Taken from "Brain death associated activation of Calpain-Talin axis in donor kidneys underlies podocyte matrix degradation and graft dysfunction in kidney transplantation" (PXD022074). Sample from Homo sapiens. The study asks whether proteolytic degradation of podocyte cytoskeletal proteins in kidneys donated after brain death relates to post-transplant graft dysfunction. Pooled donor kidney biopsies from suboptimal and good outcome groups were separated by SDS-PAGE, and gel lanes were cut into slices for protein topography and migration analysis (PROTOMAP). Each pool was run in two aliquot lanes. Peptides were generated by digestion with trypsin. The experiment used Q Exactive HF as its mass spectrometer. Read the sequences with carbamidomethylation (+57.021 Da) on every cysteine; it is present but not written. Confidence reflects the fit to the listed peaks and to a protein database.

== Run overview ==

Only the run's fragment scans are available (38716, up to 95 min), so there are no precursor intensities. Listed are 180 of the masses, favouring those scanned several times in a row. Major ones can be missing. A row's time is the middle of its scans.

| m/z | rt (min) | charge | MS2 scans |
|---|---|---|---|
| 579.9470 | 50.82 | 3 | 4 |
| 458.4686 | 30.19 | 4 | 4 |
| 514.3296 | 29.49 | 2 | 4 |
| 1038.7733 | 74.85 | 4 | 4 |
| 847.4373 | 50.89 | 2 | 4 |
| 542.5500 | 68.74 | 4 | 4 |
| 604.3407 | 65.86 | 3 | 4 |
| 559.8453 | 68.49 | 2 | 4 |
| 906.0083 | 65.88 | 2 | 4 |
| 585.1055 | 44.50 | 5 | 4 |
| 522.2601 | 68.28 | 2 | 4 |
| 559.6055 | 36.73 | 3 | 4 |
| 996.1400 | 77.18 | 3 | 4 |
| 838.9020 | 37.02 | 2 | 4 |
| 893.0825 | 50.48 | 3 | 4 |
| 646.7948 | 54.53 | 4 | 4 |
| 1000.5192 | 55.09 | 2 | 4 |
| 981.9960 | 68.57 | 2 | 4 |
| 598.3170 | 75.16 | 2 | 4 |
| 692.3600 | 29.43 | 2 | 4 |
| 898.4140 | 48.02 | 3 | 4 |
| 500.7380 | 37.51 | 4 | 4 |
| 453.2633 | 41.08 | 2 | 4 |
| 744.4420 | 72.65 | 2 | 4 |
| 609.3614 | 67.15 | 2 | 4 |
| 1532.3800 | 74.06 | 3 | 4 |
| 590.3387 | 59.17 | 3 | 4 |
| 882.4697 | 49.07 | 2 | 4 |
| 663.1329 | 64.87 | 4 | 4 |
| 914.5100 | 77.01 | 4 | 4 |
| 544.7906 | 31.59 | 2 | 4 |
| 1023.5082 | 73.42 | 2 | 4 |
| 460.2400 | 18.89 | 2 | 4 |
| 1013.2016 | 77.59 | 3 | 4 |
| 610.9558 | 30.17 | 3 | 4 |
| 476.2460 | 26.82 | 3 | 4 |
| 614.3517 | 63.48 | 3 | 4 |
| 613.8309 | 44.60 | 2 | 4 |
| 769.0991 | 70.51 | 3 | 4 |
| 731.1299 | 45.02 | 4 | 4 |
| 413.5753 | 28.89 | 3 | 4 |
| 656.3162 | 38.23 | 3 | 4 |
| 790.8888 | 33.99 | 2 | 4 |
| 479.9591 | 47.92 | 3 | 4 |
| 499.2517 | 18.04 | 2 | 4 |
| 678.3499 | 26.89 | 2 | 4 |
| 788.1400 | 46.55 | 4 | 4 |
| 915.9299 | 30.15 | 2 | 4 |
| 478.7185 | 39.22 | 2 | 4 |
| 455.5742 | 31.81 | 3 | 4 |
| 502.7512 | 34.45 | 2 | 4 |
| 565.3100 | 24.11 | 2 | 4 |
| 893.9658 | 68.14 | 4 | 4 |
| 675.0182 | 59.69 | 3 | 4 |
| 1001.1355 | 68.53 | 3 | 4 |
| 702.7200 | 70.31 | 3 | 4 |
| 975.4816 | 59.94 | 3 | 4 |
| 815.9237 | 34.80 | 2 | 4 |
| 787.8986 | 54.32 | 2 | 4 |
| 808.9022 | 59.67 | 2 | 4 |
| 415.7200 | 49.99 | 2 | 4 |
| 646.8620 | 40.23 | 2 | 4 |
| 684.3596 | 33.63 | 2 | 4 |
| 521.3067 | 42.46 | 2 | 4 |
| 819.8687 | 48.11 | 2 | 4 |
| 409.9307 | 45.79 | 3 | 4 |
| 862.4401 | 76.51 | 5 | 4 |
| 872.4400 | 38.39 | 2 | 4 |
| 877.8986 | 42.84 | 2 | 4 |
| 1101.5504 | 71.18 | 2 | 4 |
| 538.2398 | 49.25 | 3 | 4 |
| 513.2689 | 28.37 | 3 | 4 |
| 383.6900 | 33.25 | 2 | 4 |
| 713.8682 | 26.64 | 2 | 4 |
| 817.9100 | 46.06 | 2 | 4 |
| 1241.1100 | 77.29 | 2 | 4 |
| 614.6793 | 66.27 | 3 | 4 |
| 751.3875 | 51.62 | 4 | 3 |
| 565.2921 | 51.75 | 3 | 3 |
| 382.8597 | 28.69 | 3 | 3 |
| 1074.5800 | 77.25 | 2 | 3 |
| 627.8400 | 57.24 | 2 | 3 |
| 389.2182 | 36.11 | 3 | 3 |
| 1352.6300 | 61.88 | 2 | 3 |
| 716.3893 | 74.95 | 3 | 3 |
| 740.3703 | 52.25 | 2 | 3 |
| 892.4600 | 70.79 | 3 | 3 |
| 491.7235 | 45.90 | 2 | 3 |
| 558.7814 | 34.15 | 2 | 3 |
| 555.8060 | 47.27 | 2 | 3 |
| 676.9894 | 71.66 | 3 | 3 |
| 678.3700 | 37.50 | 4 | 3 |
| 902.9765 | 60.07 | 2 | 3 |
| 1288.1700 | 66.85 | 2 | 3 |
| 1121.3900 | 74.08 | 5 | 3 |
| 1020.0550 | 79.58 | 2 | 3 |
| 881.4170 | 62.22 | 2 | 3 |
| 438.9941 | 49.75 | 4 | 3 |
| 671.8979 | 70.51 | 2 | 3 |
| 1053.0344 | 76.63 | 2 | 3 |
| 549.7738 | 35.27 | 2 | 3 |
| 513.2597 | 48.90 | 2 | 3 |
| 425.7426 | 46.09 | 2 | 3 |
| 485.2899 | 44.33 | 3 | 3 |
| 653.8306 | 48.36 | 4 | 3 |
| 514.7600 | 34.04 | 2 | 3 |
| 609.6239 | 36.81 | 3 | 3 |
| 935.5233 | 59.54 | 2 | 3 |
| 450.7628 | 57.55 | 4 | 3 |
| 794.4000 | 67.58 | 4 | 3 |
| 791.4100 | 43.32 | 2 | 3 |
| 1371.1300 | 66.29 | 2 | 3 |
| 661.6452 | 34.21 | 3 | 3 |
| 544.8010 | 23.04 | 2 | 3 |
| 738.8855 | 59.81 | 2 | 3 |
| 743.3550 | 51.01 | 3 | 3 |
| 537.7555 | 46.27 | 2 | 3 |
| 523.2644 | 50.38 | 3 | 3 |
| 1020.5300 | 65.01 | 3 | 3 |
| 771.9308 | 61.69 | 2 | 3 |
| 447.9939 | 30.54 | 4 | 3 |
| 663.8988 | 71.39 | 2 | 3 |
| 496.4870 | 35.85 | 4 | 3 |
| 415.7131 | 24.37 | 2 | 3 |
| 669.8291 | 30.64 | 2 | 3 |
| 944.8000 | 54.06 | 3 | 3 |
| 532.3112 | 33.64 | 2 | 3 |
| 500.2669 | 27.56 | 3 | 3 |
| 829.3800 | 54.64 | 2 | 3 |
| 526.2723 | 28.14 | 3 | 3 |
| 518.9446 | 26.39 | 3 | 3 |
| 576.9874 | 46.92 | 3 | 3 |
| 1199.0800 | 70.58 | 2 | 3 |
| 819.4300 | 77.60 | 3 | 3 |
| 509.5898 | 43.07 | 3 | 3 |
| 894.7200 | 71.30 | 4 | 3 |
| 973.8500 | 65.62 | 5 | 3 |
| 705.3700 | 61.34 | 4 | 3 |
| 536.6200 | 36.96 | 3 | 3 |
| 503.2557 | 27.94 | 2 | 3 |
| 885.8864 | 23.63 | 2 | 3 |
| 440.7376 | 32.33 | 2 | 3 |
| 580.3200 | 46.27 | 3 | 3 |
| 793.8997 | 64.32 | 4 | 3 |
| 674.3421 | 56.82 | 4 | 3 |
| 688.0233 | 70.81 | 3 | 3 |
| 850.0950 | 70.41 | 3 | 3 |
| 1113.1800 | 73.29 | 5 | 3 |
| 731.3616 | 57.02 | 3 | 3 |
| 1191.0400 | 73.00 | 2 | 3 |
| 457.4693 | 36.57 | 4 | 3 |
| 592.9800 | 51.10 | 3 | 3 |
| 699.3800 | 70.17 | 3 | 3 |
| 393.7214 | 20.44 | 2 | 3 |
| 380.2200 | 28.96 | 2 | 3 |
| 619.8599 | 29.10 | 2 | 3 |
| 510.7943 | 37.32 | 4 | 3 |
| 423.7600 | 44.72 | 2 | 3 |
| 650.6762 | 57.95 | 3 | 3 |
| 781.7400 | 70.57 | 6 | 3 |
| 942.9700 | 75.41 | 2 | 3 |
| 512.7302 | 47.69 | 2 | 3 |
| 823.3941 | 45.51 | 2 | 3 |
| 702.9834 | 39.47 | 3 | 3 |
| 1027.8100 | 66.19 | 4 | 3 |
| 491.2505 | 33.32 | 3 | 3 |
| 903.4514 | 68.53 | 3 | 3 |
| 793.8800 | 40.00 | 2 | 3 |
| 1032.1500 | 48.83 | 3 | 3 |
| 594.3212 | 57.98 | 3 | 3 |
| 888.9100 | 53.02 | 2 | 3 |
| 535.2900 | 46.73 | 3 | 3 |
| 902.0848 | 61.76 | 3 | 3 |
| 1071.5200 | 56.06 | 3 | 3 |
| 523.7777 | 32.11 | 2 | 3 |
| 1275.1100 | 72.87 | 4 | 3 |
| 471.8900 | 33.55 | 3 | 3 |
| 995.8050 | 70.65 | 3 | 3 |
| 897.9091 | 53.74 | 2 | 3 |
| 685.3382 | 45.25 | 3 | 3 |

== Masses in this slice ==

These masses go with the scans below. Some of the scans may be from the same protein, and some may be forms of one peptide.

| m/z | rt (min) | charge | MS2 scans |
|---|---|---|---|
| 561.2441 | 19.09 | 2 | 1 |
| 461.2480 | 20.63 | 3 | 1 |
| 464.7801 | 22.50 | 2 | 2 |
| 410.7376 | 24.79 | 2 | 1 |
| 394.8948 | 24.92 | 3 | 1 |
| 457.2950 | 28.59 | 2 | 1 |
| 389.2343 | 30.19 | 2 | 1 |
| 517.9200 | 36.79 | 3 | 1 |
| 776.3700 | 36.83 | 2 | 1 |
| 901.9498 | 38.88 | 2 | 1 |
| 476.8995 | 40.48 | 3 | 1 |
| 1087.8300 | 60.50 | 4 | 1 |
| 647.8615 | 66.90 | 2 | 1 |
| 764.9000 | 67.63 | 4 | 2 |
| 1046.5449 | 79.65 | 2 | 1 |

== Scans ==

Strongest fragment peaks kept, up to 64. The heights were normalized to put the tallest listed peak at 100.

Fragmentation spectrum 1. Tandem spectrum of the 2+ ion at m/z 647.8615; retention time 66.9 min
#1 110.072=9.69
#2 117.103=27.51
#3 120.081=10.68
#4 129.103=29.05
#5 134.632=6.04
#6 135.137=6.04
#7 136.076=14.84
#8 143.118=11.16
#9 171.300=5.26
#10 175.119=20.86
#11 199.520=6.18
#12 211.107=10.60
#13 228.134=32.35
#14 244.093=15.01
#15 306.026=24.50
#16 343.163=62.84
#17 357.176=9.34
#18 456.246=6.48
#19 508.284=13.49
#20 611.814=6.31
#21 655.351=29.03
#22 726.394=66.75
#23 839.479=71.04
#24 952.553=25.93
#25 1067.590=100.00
Peak annotations: 175.119 y1, 508.284 y4, 655.351 y5, 726.394 y6, 839.479 y7, 952.553 y8, 1067.590 y9, 228.134 b2, 343.163 b3, 456.246 b4, 211.107 b2-NH3, 244.093 internal QD, 357.176 internal QDI, 120.081 imm(F), 136.076 imm(Y)
Best hit: VQDILAFYLGR, probability 99%
Source protein: C-type lectin domain family 18 member A (CLEC18A, A5D8T8) (or a close relative)

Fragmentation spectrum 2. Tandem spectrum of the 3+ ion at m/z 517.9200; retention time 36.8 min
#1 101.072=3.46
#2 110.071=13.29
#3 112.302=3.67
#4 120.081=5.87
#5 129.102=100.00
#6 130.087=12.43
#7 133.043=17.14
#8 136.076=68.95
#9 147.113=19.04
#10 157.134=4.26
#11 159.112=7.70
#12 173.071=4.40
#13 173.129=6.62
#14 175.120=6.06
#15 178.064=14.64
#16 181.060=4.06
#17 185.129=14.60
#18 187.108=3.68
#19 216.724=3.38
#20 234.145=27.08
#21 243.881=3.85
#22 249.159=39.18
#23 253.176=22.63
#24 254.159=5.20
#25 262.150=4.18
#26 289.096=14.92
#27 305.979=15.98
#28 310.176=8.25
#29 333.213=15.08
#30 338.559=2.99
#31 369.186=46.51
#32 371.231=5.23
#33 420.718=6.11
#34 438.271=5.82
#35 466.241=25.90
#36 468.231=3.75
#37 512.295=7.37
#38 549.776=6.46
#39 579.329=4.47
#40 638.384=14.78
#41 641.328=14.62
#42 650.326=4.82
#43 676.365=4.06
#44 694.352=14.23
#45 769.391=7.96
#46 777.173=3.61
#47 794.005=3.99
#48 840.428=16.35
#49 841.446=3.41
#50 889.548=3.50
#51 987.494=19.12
Peak annotations: 175.120 y1, 262.150 y2, 512.295 y4, 641.328 y5, 769.391 y6, 840.428 y7, 420.718 y7++, 987.494 y8, 249.159 a2, 101.072 imm(Q), 110.071 imm(H), 120.081 imm(F), 133.043 imm(C(cam)), 136.076 imm(Y)
Best hit: YICQFAQEHISR, probability 99%
Source protein: C-type lectin domain family 18 member A (CLEC18A, A5D8T8) (or a close relative)

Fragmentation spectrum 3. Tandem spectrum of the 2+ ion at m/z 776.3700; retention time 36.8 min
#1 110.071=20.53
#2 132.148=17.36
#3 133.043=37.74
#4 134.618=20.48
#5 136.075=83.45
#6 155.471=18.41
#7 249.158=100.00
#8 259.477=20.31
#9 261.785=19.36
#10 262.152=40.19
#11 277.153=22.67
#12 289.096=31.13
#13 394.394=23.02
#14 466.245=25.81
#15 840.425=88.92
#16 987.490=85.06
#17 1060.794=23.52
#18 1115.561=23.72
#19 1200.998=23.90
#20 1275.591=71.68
Same neutral mass as scan 2, in a different charge state and at about the same time. The peaks in common include that scan's y2, y7 and y8.
Peak annotations: 262.152 y2, 840.425 y7, 987.490 y8, 1115.561 y9, 1275.591 y10, 277.153 b2, 249.158 a2, 289.096 internal CQ, 110.071 imm(H), 133.043 imm(C(cam)), 136.075 imm(Y)
Best hit: YICQFAQEHISR, probability 90%
Source protein: C-type lectin domain family 18 member A (CLEC18A, A5D8T8) (or a close relative)

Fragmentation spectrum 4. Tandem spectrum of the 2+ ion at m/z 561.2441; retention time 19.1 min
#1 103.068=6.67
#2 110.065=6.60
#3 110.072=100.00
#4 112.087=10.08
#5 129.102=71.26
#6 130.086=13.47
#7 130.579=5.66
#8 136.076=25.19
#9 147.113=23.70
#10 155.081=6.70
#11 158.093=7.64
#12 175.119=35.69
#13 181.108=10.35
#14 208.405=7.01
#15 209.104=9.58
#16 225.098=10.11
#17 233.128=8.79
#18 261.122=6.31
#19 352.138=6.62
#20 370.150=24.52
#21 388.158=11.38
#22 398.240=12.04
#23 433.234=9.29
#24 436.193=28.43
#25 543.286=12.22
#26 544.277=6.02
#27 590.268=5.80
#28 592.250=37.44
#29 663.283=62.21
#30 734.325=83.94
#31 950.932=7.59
Peak annotations: 175.119 y1, 592.250 y5, 663.283 y6, 734.325 y7, 436.193 y8++, 388.158 b3, 158.093 y1-NH3, 370.150 b3-H2O, 181.108 internal HA-CO, 209.104 internal HA, 225.098 internal SH, 110.072 imm(H), 112.087 imm(R-NH3), 136.076 imm(Y)
Best hit: YSHAAGECAR, probability 99%
Source protein: C-type lectin domain family 18 member A (CLEC18A, A5D8T8) (or a close relative)

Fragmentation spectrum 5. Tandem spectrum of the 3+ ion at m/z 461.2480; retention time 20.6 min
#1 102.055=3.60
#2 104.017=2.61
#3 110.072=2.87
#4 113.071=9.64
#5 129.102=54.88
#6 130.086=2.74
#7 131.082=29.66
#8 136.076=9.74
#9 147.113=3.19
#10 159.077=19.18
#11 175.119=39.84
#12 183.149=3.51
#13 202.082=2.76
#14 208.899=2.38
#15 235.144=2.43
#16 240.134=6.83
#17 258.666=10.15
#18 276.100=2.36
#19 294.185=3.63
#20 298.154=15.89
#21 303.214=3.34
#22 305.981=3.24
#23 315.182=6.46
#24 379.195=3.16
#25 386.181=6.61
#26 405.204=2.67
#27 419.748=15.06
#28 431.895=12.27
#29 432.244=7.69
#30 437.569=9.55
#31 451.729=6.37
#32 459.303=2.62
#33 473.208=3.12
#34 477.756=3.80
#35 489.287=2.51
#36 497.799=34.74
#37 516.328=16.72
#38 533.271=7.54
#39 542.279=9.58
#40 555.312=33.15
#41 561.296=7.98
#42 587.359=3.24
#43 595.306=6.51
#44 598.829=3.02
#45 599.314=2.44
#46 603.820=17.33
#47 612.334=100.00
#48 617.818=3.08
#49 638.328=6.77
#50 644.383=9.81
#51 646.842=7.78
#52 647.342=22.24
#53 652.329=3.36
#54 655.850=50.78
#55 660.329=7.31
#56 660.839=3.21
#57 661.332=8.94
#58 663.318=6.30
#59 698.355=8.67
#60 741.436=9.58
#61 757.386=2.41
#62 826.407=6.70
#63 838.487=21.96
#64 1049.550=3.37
Peak annotations: 175.119 y1, 303.214 y2, 459.303 y4, 516.328 y5, 258.666 y5++, 587.359 y6, 294.185 y6++, 644.383 y7, 741.436 y8, 838.487 y9, 419.748 y9++, 497.799 y10++, 555.312 y11++, 612.334 y12++, 655.850 y13++, 437.569 y13+++, 159.077 b2, 489.287 y10-NH3++, 603.820 y12-NH3++, 646.842 y13-H2O++, 647.342 y13-NH3++, 595.306 b13-H2O++, 131.082 a2, 202.082 internal SN, 386.181 internal NDR, 473.208 internal SNDR
Best hit: ASNDRPPGAGGVKR, probability 99%
Source protein: Adenylosuccinate synthetase isozyme 1 (ADSS1, Q8N142)

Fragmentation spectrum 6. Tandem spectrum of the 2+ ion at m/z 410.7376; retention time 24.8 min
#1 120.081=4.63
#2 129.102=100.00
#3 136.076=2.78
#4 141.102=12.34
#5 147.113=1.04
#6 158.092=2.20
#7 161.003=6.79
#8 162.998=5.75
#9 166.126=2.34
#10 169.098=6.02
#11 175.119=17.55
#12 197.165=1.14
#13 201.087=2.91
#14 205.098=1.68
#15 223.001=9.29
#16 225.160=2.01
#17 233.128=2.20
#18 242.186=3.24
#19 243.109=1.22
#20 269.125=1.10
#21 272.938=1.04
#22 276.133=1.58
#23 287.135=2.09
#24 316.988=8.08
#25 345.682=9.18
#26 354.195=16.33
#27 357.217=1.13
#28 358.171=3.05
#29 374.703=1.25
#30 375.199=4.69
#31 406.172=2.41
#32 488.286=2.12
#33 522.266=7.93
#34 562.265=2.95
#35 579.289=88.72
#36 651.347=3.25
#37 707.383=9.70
Peak annotations: 175.119 y1, 375.199 y3, 522.266 y4, 579.289 y5, 707.383 y6, 354.195 y6++, 242.186 b2, 158.092 y1-NH3, 287.135 y2-NH3, 358.171 y3-NH3, 562.265 y5-NH3, 345.682 y6-NH3++, 225.160 b2-NH3, 201.087 internal AE, 205.098 internal GF, 276.133 internal GFA, 120.081 imm(F)
Best hit: LKGFAER, probability 99%
Source protein: Adenylosuccinate synthetase isozyme 1 (ADSS1, Q8N142) (or a close relative)

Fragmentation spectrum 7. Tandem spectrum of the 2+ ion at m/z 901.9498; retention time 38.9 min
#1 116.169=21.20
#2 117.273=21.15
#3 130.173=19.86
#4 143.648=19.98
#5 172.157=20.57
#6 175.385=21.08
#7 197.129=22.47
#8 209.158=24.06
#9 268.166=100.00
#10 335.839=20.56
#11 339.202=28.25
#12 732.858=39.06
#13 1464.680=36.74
Peak annotations: 1464.680 y13, 732.858 y13++, 197.129 b2, 268.166 b3, 339.202 b4
Best hit: [+26.0157]-LGAAPEEESAYVAGEKR, probability 40%
Source protein: NSFL1 cofactor p47 (NSFL1C, Q9UNZ2), if the peptide is right

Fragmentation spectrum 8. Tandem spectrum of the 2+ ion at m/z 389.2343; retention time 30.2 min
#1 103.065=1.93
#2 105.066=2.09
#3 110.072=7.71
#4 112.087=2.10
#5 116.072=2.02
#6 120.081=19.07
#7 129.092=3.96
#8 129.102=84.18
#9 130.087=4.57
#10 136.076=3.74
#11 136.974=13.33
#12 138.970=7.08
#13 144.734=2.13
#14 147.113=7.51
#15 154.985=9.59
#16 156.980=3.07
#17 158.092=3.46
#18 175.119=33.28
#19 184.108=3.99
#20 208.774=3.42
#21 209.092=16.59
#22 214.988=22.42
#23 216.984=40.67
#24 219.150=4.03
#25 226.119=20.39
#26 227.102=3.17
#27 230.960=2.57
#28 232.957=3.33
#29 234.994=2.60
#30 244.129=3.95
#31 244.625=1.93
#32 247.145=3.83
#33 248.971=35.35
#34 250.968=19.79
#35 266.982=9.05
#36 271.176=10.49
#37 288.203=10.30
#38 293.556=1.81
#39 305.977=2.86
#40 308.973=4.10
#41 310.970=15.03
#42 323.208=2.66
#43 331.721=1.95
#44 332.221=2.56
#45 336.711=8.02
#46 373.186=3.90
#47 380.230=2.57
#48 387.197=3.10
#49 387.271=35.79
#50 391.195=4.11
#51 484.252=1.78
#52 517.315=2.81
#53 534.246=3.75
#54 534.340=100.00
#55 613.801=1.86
Peak annotations: 175.119 y1, 288.203 y2, 387.271 y3, 534.340 y4, 244.129 b3, 391.195 b4, 158.092 y1-NH3, 271.176 y2-NH3, 517.315 y4-NH3, 226.119 b3-H2O, 373.186 b4-H2O, 129.102 a2, 380.230 precursor-H2O++, 219.150 internal FV-CO, 247.145 internal FV, 112.087 imm(R-NH3), 120.081 imm(F)
Best hit: GVSFVLR, probability 95%
Source protein: T-cell-interacting, activating receptor on myeloid cells protein 1 (TARM1, B6A8C7)

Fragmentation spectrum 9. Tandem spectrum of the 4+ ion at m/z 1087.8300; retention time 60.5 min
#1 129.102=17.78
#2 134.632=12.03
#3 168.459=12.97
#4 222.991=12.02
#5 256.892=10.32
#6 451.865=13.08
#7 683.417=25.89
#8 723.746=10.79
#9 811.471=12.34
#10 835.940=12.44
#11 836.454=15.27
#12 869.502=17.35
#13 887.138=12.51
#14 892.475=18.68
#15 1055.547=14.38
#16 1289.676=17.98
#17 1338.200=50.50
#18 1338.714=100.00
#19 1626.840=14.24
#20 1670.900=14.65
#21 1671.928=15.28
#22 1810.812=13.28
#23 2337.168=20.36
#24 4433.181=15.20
Peak annotations: 1670.900 y15, 835.940 y15++, 1289.676 b23++, 1338.200 b24++, 892.475 b24+++, 129.102 y1-H2O
Best hit: VVRNAGPIANYLQQVMQEARQNPPPNLPPGSLVM[+15.9949]LYEPK selected as M+3, probability 45%; else GEVVSIKIPFSGKPDPVITWQKGQDLIDNNGHYQVIVTR, probability 10%; else VVRNAGPIANYLQQVMQEARQNPPPNLPP[+15.9949]GSLVMLYEPK selected as M+3, probability 10%
Source protein: Schlafen family member 5 (SLFN5, Q08AF3), if the peptide is right

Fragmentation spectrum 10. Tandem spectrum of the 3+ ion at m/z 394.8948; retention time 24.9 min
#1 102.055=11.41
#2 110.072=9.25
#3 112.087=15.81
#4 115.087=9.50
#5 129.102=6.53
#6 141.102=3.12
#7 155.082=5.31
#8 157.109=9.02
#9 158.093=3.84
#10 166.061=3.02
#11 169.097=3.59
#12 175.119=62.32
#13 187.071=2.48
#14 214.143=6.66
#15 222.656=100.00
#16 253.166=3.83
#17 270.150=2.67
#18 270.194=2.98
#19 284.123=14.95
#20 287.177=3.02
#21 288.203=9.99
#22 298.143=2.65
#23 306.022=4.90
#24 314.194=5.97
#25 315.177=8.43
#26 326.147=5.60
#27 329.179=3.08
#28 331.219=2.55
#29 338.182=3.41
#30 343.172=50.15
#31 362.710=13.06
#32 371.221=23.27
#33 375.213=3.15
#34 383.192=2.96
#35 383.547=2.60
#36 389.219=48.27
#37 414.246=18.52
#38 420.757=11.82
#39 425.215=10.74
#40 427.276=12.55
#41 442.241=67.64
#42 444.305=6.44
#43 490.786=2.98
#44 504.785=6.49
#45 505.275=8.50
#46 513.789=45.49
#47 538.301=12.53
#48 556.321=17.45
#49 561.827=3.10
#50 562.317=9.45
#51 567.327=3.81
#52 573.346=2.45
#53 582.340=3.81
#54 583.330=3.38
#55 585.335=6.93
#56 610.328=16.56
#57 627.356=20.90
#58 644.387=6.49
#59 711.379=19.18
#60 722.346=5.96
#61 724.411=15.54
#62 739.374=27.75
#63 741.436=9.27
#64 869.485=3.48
Peak annotations: 175.119 y1, 331.219 y2, 444.305 y3, 222.656 y3++, 573.346 y4, 287.177 y4++, 644.387 y5, 741.436 y6, 371.221 y6++, 420.757 y7++, 513.789 y9++, 343.172 b3, 442.241 b4, 270.150 b5++, 610.328 b6, 739.374 b7, 504.785 b9++, 157.109 y1-H2O, 158.093 y1-NH3, 314.194 y2-NH3, 427.276 y3-NH3, 214.143 y3-NH3++, 556.321 y4-NH3, 627.356 y5-NH3, 724.411 y6-NH3, 362.710 y6-NH3++, 505.275 y9-NH3++, 326.147 b3-NH3, 425.215 b4-NH3, 722.346 b7-NH3, 315.177 a3, 414.246 a4, 582.340 a6, 711.379 a7, 389.219 precursor-NH3+++, 141.102 internal PA-CO, 169.097 internal PA, 187.071 internal GE, 270.194 internal LR, 298.143 internal PAE, 383.192 internal GEVP, 567.327 internal PAELR, 102.055 imm(E), 112.087 imm(R-NH3)
Best hit: RGEVPAELRR, probability 99%
Source protein: NSFL1 cofactor p47 (NSFL1C, Q9UNZ2)

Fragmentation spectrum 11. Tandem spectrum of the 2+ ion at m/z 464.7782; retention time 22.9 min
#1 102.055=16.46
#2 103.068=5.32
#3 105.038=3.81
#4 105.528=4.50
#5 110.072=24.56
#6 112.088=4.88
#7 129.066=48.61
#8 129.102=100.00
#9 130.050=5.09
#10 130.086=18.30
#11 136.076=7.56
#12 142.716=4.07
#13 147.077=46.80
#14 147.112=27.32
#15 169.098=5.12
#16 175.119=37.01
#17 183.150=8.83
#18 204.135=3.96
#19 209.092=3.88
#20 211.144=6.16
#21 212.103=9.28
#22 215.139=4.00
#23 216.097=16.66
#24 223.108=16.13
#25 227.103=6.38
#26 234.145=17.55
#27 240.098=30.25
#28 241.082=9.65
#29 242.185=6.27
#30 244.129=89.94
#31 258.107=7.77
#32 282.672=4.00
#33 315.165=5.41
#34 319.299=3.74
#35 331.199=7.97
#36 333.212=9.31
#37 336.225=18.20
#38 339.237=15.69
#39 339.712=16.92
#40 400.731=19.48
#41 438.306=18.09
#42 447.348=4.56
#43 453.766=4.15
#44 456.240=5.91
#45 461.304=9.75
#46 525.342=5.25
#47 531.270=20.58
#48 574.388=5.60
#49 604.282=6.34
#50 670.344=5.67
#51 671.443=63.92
Peak annotations: 147.112 y1, 234.145 y2, 333.212 y3, 461.304 y4, 574.388 y5, 671.443 y6, 336.225 y6++, 258.107 b2, 129.102 y1-H2O, 130.086 y1-NH3, 240.098 b2-H2O, 241.082 b2-NH3, 102.055 a1, 339.237 internal PLK, 438.306 internal PLKV
Best hit: EQPLKVSK, probability 99%
Source protein: Alpha-1-antiproteinase (SERPINA1, P34955, Bos taurus), a common contaminant

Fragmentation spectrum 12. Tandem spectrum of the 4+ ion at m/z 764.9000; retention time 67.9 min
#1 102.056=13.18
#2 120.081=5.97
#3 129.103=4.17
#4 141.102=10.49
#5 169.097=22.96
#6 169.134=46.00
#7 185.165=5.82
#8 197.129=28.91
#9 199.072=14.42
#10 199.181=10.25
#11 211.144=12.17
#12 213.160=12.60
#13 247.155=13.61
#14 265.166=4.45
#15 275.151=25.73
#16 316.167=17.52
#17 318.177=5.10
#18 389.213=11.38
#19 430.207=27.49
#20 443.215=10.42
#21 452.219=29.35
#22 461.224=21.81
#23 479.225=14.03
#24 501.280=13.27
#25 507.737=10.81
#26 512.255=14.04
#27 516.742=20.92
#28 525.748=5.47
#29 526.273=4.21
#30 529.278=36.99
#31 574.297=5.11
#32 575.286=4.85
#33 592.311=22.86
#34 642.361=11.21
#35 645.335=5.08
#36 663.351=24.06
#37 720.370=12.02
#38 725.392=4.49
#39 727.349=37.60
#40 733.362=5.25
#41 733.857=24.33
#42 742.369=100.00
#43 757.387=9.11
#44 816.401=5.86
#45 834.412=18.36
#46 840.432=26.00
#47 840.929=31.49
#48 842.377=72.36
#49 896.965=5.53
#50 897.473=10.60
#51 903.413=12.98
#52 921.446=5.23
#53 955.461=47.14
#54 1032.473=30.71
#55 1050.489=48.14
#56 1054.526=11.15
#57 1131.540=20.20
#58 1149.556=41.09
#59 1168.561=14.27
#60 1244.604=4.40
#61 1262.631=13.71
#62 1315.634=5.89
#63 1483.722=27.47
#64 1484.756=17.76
Peak annotations: no assignments
Best hit: no reliable match

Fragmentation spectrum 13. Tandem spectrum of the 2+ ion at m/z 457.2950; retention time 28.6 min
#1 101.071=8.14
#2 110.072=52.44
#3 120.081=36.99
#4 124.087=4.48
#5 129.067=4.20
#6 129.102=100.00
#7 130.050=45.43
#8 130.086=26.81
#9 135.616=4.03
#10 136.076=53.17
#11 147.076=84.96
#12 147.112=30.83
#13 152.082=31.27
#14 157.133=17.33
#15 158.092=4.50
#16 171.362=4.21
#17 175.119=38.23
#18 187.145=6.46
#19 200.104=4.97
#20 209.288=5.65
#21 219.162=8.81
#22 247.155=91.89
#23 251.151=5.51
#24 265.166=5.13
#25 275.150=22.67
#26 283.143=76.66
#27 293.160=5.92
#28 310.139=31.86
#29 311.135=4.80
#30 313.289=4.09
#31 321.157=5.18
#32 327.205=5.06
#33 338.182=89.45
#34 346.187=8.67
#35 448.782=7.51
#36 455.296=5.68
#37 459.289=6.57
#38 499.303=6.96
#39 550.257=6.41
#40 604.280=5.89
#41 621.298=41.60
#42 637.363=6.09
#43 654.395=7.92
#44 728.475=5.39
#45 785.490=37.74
Peak annotations: 147.112 y1, 459.289 y4, 728.475 y7, 785.490 y8, 455.296 b5, 654.395 b7, 129.102 y1-H2O, 130.086 y1-NH3, 637.363 b7-NH3, 448.782 precursor-NH3++, 101.071 imm(Q)
Best hit: KGGVLAQIK, probability 90%
Source protein: C-type lectin domain family 18 member A (CLEC18A, A5D8T8) (or a close relative)

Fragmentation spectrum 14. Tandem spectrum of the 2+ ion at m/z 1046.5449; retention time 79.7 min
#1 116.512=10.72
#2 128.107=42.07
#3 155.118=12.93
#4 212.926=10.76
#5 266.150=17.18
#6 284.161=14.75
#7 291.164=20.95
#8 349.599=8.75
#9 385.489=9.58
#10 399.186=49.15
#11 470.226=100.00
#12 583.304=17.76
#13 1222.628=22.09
Peak annotations: 291.164 y3, 1222.628 y11, 284.161 b2, 399.186 b3, 470.226 b4, 583.304 b5, 266.150 b2-H2O, 128.107 a1
Best hit: [+42.0106]-IQDALSTVLQYAEDVLSGK, probability 40%
Source protein: Eukaryotic translation initiation factor 3 subunit F (EIF3F, O00303), if the peptide is right

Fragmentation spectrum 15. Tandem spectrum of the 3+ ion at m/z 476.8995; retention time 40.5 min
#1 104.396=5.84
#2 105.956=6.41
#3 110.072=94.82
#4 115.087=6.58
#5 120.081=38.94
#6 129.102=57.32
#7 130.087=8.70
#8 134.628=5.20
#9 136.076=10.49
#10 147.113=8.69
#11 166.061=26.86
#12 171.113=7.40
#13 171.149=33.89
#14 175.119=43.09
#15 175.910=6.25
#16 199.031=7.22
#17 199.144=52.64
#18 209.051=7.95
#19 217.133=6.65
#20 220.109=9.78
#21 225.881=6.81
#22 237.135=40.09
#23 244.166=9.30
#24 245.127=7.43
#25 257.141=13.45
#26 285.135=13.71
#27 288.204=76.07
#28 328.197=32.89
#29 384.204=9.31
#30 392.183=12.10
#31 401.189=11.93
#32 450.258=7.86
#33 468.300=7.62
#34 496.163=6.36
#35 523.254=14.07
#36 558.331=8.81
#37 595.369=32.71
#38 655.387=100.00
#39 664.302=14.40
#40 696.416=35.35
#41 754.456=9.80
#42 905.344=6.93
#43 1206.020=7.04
Peak annotations: 175.119 y1, 288.204 y2, 401.189 y6++, 523.254 y8++, 237.135 b2, 384.204 b3, 392.183 y6-H2O++, 110.072 imm(H), 120.081 imm(F)
Best hit: VHFPFHTCDLR, probability 99%
Source protein: C-type lectin domain family 18 member A (CLEC18A, A5D8T8) (or a close relative)

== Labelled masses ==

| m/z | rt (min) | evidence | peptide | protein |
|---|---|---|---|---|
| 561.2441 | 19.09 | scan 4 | YSHAAGECAR | CLEC18A (or a close relative) |
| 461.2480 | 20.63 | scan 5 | ASNDRPPGAGGVKR | ADSS1 |
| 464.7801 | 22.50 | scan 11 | EQPLKVSK | SERPINA1 of Bos taurus, a contaminant |
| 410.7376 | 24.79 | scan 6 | LKGFAER | ADSS1 (or a close relative) |
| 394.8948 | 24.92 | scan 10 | RGEVPAELRR | NSFL1C |
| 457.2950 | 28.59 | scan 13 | KGGVLAQIK | CLEC18A (or a close relative) |
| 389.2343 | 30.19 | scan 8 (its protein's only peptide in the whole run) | GVSFVLR | TARM1 (rests on one peptide) |
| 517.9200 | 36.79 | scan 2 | YICQFAQEHISR | CLEC18A (or a close relative) |
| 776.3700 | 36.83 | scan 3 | YICQFAQEHISR | CLEC18A (or a close relative) |
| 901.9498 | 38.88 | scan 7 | [+26.0157]-LGAAPEEESAYVAGEKR (only a guess) | NSFL1C, if the peptide is right |
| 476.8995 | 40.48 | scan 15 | VHFPFHTCDLR | CLEC18A (or a close relative) |
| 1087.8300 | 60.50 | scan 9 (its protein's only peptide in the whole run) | VVRNAGPIANYLQQVMQEARQNPPPNLPPGSLVM[+15.9949]LYEPK selected as M+3 (only a guess) | SLFN5, if the peptide is right (rests on one peptide) |
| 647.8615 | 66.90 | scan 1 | VQDILAFYLGR | CLEC18A (or a close relative) |
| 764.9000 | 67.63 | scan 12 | unknown | - |
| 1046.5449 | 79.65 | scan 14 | [+42.0106]-IQDALSTVLQYAEDVLSGK (only a guess) | EIF3F, if the peptide is right |

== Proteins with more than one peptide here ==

- Scans 1, 2, 3, 4, 13 and 15: 5 peptides of C-type lectin domain family 18 member A (CLEC18A, A5D8T8). These scans cover residues 134-143, 295-305, 330-338, 342-352 and 430-441 of its 446 residues. Each could also come from a close relative.
- Scans 5 and 6: 2 peptides of Adenylosuccinate synthetase isozyme 1 (ADSS1, Q8N142). These scans cover residues 6-19 and 221-227 of its 457 residues. 1 of the peptides could also come from a close relative.